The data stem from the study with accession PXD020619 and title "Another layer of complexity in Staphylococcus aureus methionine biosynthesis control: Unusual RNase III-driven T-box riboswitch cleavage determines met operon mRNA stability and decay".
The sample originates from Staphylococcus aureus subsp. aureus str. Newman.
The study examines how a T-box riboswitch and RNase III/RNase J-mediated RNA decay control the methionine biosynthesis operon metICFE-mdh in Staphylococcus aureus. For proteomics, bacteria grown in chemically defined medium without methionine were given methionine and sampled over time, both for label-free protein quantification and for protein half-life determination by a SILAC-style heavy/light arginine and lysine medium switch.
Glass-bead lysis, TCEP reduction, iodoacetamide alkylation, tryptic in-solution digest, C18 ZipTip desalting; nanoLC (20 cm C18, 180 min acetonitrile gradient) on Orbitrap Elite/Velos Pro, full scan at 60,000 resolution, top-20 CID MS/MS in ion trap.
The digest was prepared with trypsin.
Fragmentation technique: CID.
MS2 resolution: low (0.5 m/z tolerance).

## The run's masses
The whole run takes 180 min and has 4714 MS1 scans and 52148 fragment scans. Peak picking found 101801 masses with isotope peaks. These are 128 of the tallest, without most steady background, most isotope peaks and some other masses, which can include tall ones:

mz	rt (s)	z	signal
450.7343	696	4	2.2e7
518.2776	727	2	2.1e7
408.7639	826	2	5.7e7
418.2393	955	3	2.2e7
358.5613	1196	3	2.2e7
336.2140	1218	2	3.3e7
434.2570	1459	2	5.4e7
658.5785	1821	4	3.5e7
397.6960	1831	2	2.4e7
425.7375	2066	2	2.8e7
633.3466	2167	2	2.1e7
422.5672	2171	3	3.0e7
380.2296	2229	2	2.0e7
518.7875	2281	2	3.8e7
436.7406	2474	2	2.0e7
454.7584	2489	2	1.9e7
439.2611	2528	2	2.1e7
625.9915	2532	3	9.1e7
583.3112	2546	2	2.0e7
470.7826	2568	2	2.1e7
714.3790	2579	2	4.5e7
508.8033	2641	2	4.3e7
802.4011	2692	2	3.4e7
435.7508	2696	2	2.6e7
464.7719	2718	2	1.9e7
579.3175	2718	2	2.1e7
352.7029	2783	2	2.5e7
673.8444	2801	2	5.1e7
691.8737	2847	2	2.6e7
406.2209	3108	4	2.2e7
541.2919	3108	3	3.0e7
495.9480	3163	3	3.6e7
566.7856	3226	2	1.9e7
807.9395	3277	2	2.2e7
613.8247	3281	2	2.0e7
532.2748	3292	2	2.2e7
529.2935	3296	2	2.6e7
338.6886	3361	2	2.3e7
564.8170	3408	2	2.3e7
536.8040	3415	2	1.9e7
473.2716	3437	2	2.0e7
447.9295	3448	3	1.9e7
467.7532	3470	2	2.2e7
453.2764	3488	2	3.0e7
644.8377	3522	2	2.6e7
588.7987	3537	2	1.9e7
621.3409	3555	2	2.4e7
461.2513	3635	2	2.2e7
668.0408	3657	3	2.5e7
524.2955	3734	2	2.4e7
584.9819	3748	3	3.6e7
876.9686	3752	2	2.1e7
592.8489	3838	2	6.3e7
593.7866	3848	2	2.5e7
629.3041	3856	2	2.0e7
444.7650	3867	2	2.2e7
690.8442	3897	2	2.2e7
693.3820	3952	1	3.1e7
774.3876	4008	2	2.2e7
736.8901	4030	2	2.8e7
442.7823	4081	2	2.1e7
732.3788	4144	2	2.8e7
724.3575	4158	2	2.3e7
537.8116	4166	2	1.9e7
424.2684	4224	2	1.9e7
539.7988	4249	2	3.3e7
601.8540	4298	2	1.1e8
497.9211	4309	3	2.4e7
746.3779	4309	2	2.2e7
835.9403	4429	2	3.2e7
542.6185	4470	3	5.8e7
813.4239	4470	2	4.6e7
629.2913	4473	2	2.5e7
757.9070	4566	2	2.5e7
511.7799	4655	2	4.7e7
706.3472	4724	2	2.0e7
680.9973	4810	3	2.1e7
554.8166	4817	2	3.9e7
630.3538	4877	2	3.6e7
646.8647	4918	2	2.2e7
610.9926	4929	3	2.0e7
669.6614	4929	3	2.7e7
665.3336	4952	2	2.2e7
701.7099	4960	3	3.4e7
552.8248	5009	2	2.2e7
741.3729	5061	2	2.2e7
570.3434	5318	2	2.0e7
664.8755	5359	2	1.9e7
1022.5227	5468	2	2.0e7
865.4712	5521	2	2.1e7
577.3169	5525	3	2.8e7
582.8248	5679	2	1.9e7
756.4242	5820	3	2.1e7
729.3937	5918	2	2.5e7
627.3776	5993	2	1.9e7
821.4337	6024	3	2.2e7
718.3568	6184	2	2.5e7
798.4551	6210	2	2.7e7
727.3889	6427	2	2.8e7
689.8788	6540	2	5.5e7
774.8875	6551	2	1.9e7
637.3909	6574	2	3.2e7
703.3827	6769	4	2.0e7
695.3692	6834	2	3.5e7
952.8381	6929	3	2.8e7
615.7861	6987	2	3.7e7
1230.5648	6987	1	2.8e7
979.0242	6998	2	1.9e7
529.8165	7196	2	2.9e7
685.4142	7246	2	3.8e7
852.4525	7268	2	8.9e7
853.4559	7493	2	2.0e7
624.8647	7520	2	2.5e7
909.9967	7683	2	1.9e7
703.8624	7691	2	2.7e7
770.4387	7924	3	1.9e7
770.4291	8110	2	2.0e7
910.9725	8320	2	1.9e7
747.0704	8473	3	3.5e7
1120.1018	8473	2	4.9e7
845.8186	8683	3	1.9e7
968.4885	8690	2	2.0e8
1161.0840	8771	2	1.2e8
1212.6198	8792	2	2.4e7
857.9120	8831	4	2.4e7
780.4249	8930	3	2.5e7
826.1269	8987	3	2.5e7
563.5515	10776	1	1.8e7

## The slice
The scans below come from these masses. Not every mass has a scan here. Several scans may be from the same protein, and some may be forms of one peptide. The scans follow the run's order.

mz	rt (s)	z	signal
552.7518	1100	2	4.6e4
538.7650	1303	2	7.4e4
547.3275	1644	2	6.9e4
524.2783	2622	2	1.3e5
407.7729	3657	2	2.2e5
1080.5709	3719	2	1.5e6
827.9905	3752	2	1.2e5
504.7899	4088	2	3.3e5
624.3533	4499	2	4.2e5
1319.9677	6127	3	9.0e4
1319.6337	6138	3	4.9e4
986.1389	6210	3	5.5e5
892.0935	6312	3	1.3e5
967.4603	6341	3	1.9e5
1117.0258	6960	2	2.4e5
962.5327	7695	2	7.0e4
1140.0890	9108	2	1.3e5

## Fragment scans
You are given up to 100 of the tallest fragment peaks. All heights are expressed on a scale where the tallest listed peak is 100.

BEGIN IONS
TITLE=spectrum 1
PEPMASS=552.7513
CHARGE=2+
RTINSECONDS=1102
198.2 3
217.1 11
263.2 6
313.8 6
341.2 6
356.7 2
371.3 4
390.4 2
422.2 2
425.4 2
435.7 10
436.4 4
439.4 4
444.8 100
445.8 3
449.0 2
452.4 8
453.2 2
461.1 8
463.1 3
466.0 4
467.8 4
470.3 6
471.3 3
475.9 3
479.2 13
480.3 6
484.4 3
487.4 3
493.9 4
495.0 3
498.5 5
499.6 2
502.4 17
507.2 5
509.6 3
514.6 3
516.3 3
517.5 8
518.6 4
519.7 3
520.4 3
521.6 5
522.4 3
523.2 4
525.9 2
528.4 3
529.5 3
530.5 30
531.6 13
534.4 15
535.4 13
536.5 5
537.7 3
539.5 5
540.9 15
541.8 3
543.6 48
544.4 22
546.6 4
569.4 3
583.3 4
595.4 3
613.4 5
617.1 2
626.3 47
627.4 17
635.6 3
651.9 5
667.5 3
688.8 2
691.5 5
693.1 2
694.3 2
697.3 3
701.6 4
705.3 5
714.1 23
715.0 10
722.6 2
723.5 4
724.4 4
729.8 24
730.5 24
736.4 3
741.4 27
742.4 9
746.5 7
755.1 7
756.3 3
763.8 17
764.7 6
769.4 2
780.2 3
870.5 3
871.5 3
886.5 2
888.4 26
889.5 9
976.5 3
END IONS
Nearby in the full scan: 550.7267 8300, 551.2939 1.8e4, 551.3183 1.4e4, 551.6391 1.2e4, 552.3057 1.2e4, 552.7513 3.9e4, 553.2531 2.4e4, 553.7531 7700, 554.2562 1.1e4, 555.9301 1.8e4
Ion assignments: [(217.1, "b2"), (341.2, "y2"), (435.7, "y7-H2O++"), (444.8, "y7++"), (461.1, "b4-H2O"), (470.3, "y3"), (479.2, "b4"), (502.4, "y8++"), (543.6, "precursor-H2O++"), (569.4, "y4"), (626.3, "y5"), (627.4, "y5 isotope"), (741.4, "y6"), (742.4, "y6 isotope"), (888.4, "y7"), (889.5, "y7 isotope")]
ID: TDFDGVEH[Carbamidomethyl]K [moderate]
From: Protein/nucleic acid deglycase HchA (hchA, A6QEK3), if the peptide is right

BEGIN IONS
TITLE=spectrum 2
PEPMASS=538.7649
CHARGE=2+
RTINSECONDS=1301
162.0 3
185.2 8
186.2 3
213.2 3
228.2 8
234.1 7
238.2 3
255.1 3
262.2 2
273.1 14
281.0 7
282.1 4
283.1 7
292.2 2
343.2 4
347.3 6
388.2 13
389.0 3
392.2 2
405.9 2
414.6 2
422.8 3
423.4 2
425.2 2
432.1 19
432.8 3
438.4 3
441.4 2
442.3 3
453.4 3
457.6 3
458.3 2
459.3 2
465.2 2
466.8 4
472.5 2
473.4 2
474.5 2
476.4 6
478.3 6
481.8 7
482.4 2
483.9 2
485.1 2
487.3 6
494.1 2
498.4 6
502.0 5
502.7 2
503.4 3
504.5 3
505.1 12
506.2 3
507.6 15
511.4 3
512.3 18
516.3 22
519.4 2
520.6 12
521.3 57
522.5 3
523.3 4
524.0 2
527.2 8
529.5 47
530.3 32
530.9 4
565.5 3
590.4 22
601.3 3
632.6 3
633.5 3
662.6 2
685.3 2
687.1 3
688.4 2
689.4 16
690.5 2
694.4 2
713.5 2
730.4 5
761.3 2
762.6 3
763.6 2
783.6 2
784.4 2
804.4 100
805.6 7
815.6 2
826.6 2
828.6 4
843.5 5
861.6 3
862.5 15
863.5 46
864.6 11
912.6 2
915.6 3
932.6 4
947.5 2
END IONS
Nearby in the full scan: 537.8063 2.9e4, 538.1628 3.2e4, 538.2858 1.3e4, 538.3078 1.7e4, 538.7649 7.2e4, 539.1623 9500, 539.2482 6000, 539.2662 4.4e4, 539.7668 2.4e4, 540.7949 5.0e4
Ion assignments: [(234.1, "y2"), (255.1, "b2-H2O"), (273.1, "b2"), (347.3, "y3"), (388.2, "b3"), (389.0, "b3 isotope"), (476.4, "y4"), (487.3, "b4"), (529.5, "precursor-H2O++"), (590.4, "y5"), (601.3, "b5"), (689.4, "y6"), (690.5, "y6 isotope"), (730.4, "b6"), (804.4, "y7"), (805.6, "y7 isotope"), (843.5, "b7"), (932.6, "y8")]
ID: [Carbamidomethyl]-SQDVNELSK [strong]
From: Protein/nucleic acid deglycase HchA (hchA, A6QEK3)

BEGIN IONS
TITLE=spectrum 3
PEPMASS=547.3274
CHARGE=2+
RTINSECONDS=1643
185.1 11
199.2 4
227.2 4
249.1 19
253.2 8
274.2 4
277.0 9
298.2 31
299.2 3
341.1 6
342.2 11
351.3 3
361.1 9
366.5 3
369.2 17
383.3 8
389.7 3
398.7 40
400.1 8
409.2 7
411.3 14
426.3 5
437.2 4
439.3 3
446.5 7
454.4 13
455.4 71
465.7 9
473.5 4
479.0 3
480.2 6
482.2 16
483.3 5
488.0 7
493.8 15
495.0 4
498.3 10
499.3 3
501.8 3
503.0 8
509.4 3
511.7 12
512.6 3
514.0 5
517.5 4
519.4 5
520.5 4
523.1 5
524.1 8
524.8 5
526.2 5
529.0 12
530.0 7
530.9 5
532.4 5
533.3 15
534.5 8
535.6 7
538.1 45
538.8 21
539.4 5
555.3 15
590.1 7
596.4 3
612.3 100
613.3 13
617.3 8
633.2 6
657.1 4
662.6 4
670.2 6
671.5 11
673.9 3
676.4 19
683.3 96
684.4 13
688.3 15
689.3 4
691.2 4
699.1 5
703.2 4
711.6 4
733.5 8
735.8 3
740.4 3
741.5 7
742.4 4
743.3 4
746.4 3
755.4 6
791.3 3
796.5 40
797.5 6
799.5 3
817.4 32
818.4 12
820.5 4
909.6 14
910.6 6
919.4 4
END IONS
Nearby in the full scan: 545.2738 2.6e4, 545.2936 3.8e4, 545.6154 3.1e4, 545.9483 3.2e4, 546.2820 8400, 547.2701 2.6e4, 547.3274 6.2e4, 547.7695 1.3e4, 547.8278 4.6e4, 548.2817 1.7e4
Ion assignments: [(185.1, "b2"), (274.2, "y2"), (298.2, "b3"), (342.2, "y7++"), (361.1, "y3"), (383.3, "a4"), (398.7, "y8++"), (411.3, "b4"), (455.4, "y9++"), (482.2, "b5"), (483.3, "b5 isotope"), (498.3, "y4"), (499.3, "y4 isotope"), (511.7, "y10++"), (538.1, "precursor-H2O++"), (539.4, "b6"), (555.3, "y5"), (596.4, "b7"), (612.3, "y6"), (613.3, "y6 isotope"), (683.3, "y7"), (684.4, "y7 isotope"), (733.5, "b8"), (796.5, "y8"), (797.5, "y8 isotope"), (820.5, "b9"), (909.6, "y9"), (910.6, "y9 isotope")]
ID: AIILAGGHSVR [very strong]
From: Probable molybdenum cofactor guanylyltransferase (mobA, A6QJA9)

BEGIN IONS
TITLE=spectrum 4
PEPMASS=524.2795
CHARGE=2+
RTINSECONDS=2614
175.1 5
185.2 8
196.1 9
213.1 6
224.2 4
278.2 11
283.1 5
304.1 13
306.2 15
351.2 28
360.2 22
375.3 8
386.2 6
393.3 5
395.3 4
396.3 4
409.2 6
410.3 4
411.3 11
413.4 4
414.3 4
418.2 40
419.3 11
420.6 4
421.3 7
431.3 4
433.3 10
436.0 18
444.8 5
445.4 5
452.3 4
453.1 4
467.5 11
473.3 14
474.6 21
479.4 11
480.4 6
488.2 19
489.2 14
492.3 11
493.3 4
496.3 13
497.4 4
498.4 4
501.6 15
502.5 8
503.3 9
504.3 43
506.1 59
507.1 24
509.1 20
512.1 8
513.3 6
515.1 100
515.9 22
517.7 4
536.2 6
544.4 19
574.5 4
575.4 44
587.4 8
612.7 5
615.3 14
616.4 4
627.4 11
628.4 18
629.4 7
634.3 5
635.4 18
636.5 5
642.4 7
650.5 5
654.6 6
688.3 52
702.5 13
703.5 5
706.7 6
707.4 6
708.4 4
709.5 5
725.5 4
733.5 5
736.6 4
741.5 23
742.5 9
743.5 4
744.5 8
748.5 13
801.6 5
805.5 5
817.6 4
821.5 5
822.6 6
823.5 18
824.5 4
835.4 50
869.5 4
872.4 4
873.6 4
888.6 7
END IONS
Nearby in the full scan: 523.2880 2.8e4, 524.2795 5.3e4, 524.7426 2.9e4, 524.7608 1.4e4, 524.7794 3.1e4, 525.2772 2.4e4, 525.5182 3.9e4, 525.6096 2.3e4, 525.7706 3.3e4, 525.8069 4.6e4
Ion assignments: [(175.1, "y1"), (185.2, "a2"), (213.1, "b2"), (304.1, "y2"), (360.2, "b3"), (418.2, "y7++"), (433.3, "y3"), (473.3, "b4"), (504.3, "y4"), (515.1, "precursor-H2O++"), (544.4, "b5"), (575.4, "y5"), (615.3, "b6"), (616.4, "b6 isotope"), (688.3, "y6"), (835.4, "y7")]
ID: VLM[Oxidation]IAAEER [very strong]
From: Protein/nucleic acid deglycase HchA (hchA, A6QEK3)

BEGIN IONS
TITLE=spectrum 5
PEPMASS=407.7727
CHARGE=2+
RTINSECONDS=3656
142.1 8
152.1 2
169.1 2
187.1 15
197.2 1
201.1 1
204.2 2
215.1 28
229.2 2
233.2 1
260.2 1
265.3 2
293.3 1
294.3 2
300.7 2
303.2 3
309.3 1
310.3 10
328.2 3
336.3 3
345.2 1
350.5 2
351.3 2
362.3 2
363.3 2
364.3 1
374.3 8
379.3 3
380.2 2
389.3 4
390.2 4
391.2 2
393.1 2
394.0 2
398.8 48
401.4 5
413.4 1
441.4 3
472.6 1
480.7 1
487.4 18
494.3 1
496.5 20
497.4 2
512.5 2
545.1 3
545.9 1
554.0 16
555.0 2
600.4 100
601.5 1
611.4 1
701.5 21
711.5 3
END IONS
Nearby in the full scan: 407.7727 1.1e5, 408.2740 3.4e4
Ion assignments: [(187.1, "a2 or y2-NH3"), (204.2, "y2"), (215.1, "b2"), (300.7, "y6++"), (303.2, "y3"), (310.3, "b3-H2O"), (328.2, "b3"), (374.3, "y4"), (398.8, "precursor-H2O++"), (441.4, "b4"), (487.4, "y5"), (600.4, "y6"), (601.5, "y6 isotope"), (701.5, "y7")]
ID: ITILAVGK [very strong]
From: Ribosomal RNA large subunit methyltransferase H (rlmH, A6QD63)

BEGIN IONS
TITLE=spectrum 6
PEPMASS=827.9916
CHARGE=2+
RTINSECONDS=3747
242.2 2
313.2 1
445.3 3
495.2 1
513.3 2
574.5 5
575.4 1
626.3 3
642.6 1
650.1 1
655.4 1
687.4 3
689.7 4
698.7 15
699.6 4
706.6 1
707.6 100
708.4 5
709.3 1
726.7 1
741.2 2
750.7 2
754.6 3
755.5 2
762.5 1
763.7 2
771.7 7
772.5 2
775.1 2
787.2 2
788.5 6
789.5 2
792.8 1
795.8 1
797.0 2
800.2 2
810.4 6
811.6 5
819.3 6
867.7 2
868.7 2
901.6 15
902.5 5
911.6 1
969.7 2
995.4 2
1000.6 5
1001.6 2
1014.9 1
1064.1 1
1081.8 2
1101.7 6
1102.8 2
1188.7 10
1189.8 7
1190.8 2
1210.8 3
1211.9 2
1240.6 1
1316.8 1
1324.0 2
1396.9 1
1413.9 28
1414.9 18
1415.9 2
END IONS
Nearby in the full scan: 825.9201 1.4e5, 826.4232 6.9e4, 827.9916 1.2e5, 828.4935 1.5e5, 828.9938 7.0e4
Ion assignments: [(445.3, "y4"), (574.5, "y5"), (575.4, "y5 isotope"), (687.4, "y6"), (698.7, "y13-H2O++"), (707.6, "y13++"), (754.6, "b7"), (755.5, "b7 isotope"), (771.7, "y14++"), (788.5, "y7"), (789.5, "y7 isotope"), (901.6, "y8"), (902.5, "y8 isotope"), (1000.6, "y9"), (1001.6, "y9 isotope"), (1081.8, "b10"), (1101.7, "y10"), (1102.8, "y10 isotope"), (1188.7, "y11"), (1189.8, "y11 isotope"), (1210.8, "b11"), (1211.9, "b11 isotope"), (1413.9, "y13"), (1414.9, "y13 isotope")]
ID: IKPQSTVITLEIQGK [very strong]
From: Ribosomal RNA large subunit methyltransferase H (rlmH, A6QD63)

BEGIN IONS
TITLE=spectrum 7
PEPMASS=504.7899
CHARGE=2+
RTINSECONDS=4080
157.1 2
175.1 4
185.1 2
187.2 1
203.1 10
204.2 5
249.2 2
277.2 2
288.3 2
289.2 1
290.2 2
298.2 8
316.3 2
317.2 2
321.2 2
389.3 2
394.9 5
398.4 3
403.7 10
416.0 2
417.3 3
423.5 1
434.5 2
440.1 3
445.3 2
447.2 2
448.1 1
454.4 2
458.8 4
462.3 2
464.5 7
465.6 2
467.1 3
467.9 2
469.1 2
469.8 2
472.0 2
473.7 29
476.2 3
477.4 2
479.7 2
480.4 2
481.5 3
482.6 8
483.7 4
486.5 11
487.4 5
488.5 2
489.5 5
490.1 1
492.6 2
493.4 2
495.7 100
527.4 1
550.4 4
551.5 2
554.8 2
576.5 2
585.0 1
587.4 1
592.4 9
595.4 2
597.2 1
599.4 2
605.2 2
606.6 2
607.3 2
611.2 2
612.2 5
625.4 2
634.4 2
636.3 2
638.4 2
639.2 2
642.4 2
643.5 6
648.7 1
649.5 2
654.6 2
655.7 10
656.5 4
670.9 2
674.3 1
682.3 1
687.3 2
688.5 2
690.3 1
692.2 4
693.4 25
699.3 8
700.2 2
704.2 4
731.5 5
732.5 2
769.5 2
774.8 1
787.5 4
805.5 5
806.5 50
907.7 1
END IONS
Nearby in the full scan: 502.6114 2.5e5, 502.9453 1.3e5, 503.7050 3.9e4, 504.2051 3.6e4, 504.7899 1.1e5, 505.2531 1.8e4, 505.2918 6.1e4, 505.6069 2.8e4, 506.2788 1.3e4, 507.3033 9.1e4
Ion assignments: [(175.1, "a2"), (185.1, "b2-H2O"), (203.1, "b2"), (204.2, "y2"), (288.3, "a3"), (298.2, "b3-H2O"), (317.2, "y3"), (403.7, "y7++"), (417.3, "b4"), (495.7, "precursor-H2O++"), (592.4, "y5"), (693.4, "y6"), (787.5, "b7-H2O"), (805.5, "b7"), (806.5, "y7")]
ID: TTLTQFIGK [very strong]
From: tRNA threonylcarbamoyladenosine biosynthesis protein TsaE (NWMN_1959, A0A0H3K9J5)

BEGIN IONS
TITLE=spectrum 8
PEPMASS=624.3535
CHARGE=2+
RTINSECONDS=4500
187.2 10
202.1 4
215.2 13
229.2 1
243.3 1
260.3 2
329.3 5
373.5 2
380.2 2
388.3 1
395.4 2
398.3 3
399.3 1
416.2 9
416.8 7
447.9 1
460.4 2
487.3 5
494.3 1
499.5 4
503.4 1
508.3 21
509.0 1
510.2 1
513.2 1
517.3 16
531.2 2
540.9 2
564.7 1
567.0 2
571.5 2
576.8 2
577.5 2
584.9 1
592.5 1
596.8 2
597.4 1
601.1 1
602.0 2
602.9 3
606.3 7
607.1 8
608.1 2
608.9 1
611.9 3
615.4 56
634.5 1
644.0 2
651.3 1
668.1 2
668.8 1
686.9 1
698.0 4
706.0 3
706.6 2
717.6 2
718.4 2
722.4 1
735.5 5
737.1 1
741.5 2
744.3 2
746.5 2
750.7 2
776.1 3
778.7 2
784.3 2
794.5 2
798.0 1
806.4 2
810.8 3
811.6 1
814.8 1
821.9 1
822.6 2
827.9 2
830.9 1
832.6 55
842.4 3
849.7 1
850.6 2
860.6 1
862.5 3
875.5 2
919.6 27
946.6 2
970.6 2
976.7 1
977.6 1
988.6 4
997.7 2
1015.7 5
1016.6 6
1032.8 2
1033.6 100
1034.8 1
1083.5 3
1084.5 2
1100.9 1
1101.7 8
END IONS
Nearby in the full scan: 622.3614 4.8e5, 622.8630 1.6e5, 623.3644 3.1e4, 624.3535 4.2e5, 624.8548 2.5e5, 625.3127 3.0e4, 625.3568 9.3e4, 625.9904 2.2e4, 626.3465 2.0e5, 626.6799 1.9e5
Ion assignments: [(187.2, "a2"), (215.2, "b2"), (329.3, "b3"), (398.3, "b4-H2O"), (416.2, "b4"), (416.8, "y7++"), (487.3, "y4"), (508.3, "y9-H2O++"), (517.3, "y9++"), (615.4, "precursor-H2O++"), (735.5, "y6"), (832.6, "y7"), (919.6, "y8"), (988.6, "b9"), (1015.7, "y9-H2O"), (1016.6, "y9-NH3"), (1033.6, "y9"), (1034.8, "y9 isotope"), (1083.5, "b10-H2O"), (1084.5, "b10-H2O isotope"), (1101.7, "b10")]
ID: TINSPTFNIIK [very strong]
From: tRNA threonylcarbamoyladenosine biosynthesis protein TsaE (NWMN_1959, A0A0H3K9J5)

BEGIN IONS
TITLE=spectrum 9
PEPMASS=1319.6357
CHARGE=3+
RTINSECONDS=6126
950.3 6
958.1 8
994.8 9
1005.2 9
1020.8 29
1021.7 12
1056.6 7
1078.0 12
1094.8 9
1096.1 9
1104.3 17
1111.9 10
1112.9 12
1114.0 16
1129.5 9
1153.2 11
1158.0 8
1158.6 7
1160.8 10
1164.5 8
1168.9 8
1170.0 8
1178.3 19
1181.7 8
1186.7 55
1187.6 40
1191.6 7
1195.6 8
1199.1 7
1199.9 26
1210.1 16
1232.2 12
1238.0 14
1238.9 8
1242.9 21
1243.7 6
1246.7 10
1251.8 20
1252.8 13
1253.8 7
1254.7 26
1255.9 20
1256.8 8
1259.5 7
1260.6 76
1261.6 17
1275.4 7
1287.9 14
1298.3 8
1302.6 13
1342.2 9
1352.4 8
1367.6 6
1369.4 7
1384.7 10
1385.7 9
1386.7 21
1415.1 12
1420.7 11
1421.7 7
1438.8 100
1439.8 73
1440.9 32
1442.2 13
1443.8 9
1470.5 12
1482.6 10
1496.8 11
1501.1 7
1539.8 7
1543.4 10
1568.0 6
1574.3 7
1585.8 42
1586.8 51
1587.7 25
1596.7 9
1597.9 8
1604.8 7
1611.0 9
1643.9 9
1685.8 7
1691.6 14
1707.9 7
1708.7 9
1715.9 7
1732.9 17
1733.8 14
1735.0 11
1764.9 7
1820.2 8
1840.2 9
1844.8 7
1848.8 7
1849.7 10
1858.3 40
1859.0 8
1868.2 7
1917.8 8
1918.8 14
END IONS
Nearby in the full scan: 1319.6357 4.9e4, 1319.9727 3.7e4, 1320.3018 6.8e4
Ion assignments: no assignments
ID: unidentified

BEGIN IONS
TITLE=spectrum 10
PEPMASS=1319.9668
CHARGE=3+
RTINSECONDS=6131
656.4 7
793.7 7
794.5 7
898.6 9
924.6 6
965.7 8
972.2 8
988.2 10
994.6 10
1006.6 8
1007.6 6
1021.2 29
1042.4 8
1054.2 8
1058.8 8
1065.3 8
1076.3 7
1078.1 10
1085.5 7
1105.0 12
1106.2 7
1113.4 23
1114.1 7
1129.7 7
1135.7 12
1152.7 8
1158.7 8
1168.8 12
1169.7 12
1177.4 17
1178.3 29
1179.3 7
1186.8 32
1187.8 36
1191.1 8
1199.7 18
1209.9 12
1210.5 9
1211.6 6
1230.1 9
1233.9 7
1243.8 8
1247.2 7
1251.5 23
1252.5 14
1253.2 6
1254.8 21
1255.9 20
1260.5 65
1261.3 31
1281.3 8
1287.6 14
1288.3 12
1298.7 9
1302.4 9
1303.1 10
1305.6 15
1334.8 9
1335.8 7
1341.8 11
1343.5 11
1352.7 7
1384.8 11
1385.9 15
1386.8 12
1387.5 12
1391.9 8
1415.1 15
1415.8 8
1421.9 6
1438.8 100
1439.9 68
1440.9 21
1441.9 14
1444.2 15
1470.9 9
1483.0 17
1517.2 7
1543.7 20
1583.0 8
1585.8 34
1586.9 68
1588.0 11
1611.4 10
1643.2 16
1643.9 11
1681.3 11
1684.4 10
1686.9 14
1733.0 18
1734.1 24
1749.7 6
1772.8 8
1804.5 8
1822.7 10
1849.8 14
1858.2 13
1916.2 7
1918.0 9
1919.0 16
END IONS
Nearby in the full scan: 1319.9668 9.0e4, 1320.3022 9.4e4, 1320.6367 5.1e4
Ion assignments: [(656.4, "b6-NH3"), (793.7, "y14++"), (794.5, "y7"), (994.6, "y9"), (1021.2, "b18++"), (1078.1, "b19++"), (1129.7, "b10"), (1178.3, "b21-H2O++"), (1186.8, "b21++"), (1210.5, "y21++"), (1254.8, "y11"), (1255.9, "y11 isotope"), (1260.5, "b22++"), (1341.8, "y12"), (1352.7, "b24++"), (1421.9, "y13-NH3"), (1438.8, "y13"), (1439.9, "y13 isotope"), (1483.0, "b26++"), (1543.7, "y27++"), (1583.0, "b28++"), (1585.8, "y14"), (1586.9, "y28++"), (1733.0, "y15"), (1822.7, "b32++"), (1858.2, "b33++"), (1918.0, "y17")]
ID: SQDVNELSKQPTPDK[Carboxymethyl]AEDNAFFPSPYSLSQYTAPK [weak] or SQDVNELSK[Carboxymethyl]QPTPDKAEDNAFFPSPYSLSQYTAPK [very weak]
From: Protein/nucleic acid deglycase HchA (hchA, A6QEK3), if the peptide is right

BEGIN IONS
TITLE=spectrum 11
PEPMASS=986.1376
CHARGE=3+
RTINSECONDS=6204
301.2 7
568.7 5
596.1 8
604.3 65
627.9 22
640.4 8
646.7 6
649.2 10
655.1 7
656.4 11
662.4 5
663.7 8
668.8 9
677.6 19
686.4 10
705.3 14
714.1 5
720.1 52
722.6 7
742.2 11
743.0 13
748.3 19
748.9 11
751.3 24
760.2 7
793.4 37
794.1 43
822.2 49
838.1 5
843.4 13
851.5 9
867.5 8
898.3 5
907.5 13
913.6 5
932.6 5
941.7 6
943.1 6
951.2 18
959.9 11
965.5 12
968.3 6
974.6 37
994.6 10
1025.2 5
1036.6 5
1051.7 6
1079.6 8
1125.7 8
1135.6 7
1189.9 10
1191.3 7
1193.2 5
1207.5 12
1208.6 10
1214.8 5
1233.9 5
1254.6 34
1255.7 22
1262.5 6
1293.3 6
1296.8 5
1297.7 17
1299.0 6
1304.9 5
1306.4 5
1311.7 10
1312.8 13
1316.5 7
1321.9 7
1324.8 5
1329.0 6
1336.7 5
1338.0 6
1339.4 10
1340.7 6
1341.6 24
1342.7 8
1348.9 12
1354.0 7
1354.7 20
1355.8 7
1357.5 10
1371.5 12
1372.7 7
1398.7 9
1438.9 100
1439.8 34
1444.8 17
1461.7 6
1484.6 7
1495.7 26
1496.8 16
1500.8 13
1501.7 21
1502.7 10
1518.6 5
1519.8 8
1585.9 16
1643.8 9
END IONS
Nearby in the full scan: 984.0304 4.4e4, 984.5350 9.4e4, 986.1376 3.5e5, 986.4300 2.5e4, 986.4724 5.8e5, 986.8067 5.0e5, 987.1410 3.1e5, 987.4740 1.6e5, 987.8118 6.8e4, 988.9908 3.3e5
Ion assignments: [(627.9, "y11++"), (649.2, "b6-H2O"), (686.4, "b12++"), (720.1, "y13++"), (793.4, "y14++"), (907.5, "y8"), (959.9, "y17++"), (994.6, "y9"), (1125.7, "b20++"), (1135.6, "b10-H2O"), (1189.9, "b21++"), (1207.5, "b11-NH3"), (1208.6, "b11-NH3 isotope"), (1254.6, "y11"), (1255.7, "y11 isotope"), (1312.8, "b23-H2O++"), (1321.9, "b23++"), (1341.6, "y12"), (1342.7, "y12 isotope"), (1371.5, "b12"), (1372.7, "b12 isotope"), (1438.9, "y13"), (1439.8, "y13 isotope"), (1518.6, "b13"), (1585.9, "y14")]
ID: QPTPDKAED[Carbamidomethyl]NAFFPSPYSLSQYTAPK [very weak] or QPTPDK[Carbamidomethyl]AEDNAFFPSPYSLSQYTAPK [very weak] or [Carbamidomethyl]-QPTPDKAEDNAFFPSPYSLSQYTAPK [very weak] or QPTPDKAE[Carbamidomethyl]DNAFFPSPYSLSQYTAPK [very weak]
From: Protein/nucleic acid deglycase HchA (hchA, A6QEK3), if the peptide is right

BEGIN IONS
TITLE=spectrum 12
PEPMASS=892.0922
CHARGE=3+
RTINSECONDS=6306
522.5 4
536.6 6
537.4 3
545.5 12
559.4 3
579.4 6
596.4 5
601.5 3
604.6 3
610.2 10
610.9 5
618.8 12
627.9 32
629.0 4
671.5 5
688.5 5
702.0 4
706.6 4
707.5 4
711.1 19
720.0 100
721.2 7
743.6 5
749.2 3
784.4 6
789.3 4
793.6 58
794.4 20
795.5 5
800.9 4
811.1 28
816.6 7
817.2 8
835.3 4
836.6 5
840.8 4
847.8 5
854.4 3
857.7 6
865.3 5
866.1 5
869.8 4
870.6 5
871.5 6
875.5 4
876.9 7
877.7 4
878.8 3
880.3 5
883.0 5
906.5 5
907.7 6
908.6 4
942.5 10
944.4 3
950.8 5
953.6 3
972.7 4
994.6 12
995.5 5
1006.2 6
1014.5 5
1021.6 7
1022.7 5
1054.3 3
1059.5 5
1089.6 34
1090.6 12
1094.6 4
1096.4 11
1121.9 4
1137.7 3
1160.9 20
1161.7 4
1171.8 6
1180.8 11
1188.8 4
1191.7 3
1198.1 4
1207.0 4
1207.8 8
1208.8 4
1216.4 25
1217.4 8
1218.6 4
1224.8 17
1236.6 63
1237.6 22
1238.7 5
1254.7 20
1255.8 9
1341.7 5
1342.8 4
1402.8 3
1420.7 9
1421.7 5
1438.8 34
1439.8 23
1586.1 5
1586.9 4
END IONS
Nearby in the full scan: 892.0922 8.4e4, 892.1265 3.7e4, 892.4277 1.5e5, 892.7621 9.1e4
Ion assignments: [(545.5, "b10++"), (579.4, "y5"), (618.8, "b11++"), (627.9, "y11++"), (671.5, "y12++"), (707.5, "y6"), (711.1, "b13++ or y13-H2O++"), (720.0, "y13++"), (793.6, "y14++"), (794.4, "y7"), (795.5, "y7 isotope"), (871.5, "b8"), (942.5, "b9"), (994.6, "y9"), (995.5, "y9 isotope"), (1089.6, "b10"), (1090.6, "b10 isotope"), (1180.8, "b21++"), (1216.4, "b22++"), (1236.6, "b11"), (1237.6, "b11 isotope"), (1254.7, "y11"), (1255.8, "y11 isotope"), (1341.7, "y12"), (1342.8, "y12 isotope"), (1420.7, "b13"), (1438.8, "y13"), (1439.8, "y13 isotope")]
ID: TPDKAEDNAFFPSPYSLSQYTAPK [very strong]
From: Protein/nucleic acid deglycase HchA (hchA, A6QEK3)

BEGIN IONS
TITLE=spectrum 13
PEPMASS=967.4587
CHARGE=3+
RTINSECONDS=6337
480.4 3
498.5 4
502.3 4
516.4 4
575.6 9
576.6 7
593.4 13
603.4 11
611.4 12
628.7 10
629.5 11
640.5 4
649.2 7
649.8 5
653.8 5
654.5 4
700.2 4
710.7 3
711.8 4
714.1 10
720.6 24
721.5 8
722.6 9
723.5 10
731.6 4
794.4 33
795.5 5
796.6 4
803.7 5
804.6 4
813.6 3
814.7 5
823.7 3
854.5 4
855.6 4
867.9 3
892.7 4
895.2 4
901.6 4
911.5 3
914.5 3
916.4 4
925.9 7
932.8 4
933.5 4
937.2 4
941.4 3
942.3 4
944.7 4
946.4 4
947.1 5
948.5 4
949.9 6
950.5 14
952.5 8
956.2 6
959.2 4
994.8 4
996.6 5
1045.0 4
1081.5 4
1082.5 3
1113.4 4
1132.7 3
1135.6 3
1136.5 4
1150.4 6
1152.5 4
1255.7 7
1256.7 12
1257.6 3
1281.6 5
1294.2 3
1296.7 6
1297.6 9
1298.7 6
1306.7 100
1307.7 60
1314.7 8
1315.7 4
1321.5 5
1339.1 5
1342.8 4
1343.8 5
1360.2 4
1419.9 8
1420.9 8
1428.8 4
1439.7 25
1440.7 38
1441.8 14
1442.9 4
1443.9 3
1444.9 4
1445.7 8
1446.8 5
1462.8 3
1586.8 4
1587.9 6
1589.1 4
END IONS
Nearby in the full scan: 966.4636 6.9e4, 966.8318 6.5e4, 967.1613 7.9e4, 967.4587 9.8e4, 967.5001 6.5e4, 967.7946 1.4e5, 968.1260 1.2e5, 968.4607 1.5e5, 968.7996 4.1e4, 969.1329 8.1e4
Ion assignments: [(628.7, "y11++"), (720.6, "y13++"), (722.6, "b13-H2O++"), (794.4, "y14++"), (1255.7, "y11"), (1297.6, "b12-NH3"), (1298.7, "b12-NH3 isotope"), (1314.7, "b12"), (1315.7, "b12 isotope"), (1342.8, "y12"), (1439.7, "y13"), (1586.8, "y14")]
ID: QPTPDKAEDNAFFPSPYSLSQ[Deamidated]YTAPK [moderate]
From: Protein/nucleic acid deglycase HchA (hchA, A6QEK3), if the peptide is right

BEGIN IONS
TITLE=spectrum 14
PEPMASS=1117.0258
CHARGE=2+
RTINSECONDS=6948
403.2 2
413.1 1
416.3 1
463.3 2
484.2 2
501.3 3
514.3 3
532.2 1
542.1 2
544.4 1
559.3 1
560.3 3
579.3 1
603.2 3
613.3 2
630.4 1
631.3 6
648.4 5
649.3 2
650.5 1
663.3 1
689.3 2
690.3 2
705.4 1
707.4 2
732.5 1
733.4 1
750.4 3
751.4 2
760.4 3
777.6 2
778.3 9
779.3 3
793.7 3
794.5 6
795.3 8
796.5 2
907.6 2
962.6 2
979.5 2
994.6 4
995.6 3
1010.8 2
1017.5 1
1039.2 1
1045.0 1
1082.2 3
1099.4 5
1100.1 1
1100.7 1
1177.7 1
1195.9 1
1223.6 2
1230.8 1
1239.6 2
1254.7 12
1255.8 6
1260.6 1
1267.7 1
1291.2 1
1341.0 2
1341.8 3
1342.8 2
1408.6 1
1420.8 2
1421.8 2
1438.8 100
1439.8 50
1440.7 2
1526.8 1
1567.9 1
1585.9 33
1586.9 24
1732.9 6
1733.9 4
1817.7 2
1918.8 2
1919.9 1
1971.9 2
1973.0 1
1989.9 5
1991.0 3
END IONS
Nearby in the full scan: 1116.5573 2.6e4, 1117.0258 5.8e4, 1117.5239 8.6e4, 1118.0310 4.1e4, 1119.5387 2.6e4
Against scan 12, the neutral mass is about 441.22 Da lighter. Recurring here: that scan's y6, y7, y9, y11, y12, y13 and y14++. Moved by the same mass: scan 12's b9 to 501.3 (b5 here), b10 to 648.4 (b6 here), b11 to 795.3 (b7 here).
Ion assignments: [(416.3, "y4"), (501.3, "b5"), (631.3, "b6-NH3"), (648.4, "b6"), (649.3, "b6 isotope"), (707.4, "y6"), (778.3, "b7-NH3"), (779.3, "b7-NH3 isotope"), (793.7, "y14++"), (794.5, "y7"), (795.3, "b7"), (796.5, "b7 isotope"), (994.6, "y9"), (995.6, "y9 isotope"), (1239.6, "b11"), (1254.7, "y11"), (1255.8, "y11 isotope"), (1341.8, "y12"), (1342.8, "y12 isotope"), (1420.8, "y13-H2O"), (1421.8, "y13-H2O isotope"), (1438.8, "y13"), (1585.9, "y14"), (1586.9, "y14 isotope"), (1732.9, "y15"), (1733.9, "y15 isotope"), (1989.9, "b18"), (1991.0, "b18 isotope")]
ID: AEDNAFFPSPYSLSQYTAPK [very strong]
From: Protein/nucleic acid deglycase HchA (hchA, A6QEK3)

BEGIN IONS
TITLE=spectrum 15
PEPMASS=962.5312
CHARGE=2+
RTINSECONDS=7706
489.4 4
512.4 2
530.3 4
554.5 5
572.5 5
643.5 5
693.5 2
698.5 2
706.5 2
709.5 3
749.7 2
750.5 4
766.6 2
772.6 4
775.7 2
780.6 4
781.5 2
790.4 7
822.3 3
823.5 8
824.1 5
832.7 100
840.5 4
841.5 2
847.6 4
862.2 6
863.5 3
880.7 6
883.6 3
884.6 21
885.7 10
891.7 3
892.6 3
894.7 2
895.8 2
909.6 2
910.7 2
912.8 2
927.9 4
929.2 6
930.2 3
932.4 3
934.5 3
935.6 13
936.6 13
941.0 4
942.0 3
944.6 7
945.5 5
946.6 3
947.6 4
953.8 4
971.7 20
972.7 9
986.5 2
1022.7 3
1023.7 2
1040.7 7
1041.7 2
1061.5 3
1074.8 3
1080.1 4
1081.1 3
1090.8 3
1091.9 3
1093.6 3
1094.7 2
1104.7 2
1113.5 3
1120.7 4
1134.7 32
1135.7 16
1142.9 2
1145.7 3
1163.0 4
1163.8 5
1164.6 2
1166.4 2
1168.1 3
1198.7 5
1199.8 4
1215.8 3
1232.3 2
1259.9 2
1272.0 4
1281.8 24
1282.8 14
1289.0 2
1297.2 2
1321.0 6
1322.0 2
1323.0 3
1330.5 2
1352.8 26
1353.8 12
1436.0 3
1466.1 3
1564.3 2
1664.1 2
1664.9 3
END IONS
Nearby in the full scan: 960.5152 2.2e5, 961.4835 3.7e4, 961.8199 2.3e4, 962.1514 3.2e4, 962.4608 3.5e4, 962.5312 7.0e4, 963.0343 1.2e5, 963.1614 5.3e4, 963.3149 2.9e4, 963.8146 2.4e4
Ion assignments: [(489.4, "y5"), (554.5, "b5-H2O"), (572.5, "b5"), (643.5, "b6"), (772.6, "b7-H2O"), (832.7, "y16++"), (884.6, "y9"), (885.7, "y9 isotope"), (935.6, "b8-H2O"), (971.7, "y10"), (972.7, "y10 isotope"), (1022.7, "b9-H2O"), (1040.7, "b9"), (1041.7, "b9 isotope"), (1134.7, "y11"), (1135.7, "y11 isotope"), (1281.8, "y12"), (1282.8, "y12 isotope"), (1352.8, "y13"), (1353.8, "y13 isotope"), (1436.0, "b13"), (1664.1, "y16"), (1664.9, "y16 isotope")]
ID: FIPTIAFYSPNALGAITK [very strong]
From: Probable molybdenum cofactor guanylyltransferase (mobA, A6QJA9)

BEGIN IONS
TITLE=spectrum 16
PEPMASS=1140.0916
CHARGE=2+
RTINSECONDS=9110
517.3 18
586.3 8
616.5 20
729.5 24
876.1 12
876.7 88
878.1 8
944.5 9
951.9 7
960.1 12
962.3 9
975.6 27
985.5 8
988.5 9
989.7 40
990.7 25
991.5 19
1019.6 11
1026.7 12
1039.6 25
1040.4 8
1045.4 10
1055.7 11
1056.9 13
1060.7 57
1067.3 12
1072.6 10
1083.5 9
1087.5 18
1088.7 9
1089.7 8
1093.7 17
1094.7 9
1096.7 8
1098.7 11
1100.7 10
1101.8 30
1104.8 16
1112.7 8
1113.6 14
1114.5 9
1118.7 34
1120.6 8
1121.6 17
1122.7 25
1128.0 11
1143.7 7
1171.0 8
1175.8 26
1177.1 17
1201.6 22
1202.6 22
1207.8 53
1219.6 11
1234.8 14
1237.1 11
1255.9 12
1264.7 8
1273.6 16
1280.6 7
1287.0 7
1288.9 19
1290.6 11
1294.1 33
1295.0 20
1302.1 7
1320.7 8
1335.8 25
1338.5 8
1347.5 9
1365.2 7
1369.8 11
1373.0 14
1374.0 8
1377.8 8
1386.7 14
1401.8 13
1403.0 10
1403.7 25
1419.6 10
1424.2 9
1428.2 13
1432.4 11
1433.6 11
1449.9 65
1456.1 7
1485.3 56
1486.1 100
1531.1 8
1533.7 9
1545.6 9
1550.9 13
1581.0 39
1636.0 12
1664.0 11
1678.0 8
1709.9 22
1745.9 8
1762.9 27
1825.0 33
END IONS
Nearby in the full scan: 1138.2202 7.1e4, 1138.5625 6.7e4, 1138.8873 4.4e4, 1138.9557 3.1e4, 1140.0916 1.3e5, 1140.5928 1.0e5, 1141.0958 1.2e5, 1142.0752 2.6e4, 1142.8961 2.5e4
Ion assignments: [(517.3, "y4"), (616.5, "y5"), (729.5, "y6"), (876.7, "y7"), (944.5, "b8"), (989.7, "y8"), (990.7, "y8 isotope"), (1026.7, "y17++"), (1060.7, "y9"), (1072.6, "b9"), (1201.6, "b10-H2O"), (1202.6, "b10-NH3"), (1207.8, "y10"), (1219.6, "b10"), (1273.6, "b11-NH3"), (1290.6, "b11"), (1335.8, "y11"), (1386.7, "b12-NH3"), (1403.7, "b12"), (1449.9, "y12"), (1533.7, "b13-NH3"), (1550.9, "b13"), (1581.0, "y13"), (1709.9, "y14"), (1745.9, "b15-NH3"), (1762.9, "b15"), (1825.0, "y15")]
ID: INNLDEMNQFAIFLVEQLK [very strong]
From: tRNA threonylcarbamoyladenosine biosynthesis protein TsaE (NWMN_1959, A0A0H3K9J5)

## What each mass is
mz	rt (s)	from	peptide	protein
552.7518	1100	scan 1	TDFDGVEH[Carbamidomethyl]K (uncertain)	hchA, if the peptide is right
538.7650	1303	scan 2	[Carbamidomethyl]-SQDVNELSK	hchA
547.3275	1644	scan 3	AIILAGGHSVR	mobA
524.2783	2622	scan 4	VLM[Oxidation]IAAEER	hchA
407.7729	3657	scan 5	ITILAVGK	rlmH
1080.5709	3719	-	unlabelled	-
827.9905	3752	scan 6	IKPQSTVITLEIQGK	rlmH
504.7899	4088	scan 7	TTLTQFIGK	tRNA threonylcarbamoyladenosine biosynthesis protein TsaE (A0A0H3K9J5)
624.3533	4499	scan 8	TINSPTFNIIK	tRNA threonylcarbamoyladenosine biosynthesis protein TsaE (A0A0H3K9J5)
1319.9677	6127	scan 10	SQDVNELSKQPTPDK[Carboxymethyl]AEDNAFFPSPYSLSQYTAPK (only a guess)	hchA, if the peptide is right
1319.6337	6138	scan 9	unlabelled	-
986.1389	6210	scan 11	QPTPDKAED[Carbamidomethyl]NAFFPSPYSLSQYTAPK (only a guess)	hchA, if the peptide is right
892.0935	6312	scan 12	TPDKAEDNAFFPSPYSLSQYTAPK	hchA
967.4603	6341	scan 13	QPTPDKAEDNAFFPSPYSLSQ[Deamidated]YTAPK (uncertain)	hchA, if the peptide is right
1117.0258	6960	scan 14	AEDNAFFPSPYSLSQYTAPK	hchA
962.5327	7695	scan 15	FIPTIAFYSPNALGAITK	mobA
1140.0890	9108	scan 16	INNLDEMNQFAIFLVEQLK	tRNA threonylcarbamoyladenosine biosynthesis protein TsaE (A0A0H3K9J5)

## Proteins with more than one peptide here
- Scans 2, 4, 12 and 14: 4 peptides of Protein/nucleic acid deglycase HchA (hchA, A6QEK3). These scans cover residues 2-10, 13-36 and 55-63 of its 292 residues. Scans 1, 10, 11 and 13 may belong here too.
- Scans 3 and 15: 2 peptides of Probable molybdenum cofactor guanylyltransferase (mobA, A6QJA9). These scans cover residues 3-13 and 133-150 of its 199 residues.
- Scans 5 and 6: 2 peptides of Ribosomal RNA large subunit methyltransferase H (rlmH, A6QD63). These scans cover residues 3-10 and 67-81 of its 159 residues.
- Scans 7, 8 and 16: 3 peptides of tRNA threonylcarbamoyladenosine biosynthesis protein TsaE (NWMN_1959, A0A0H3K9J5). These scans cover residues 15-33, 49-57 and 64-74 of its 164 residues.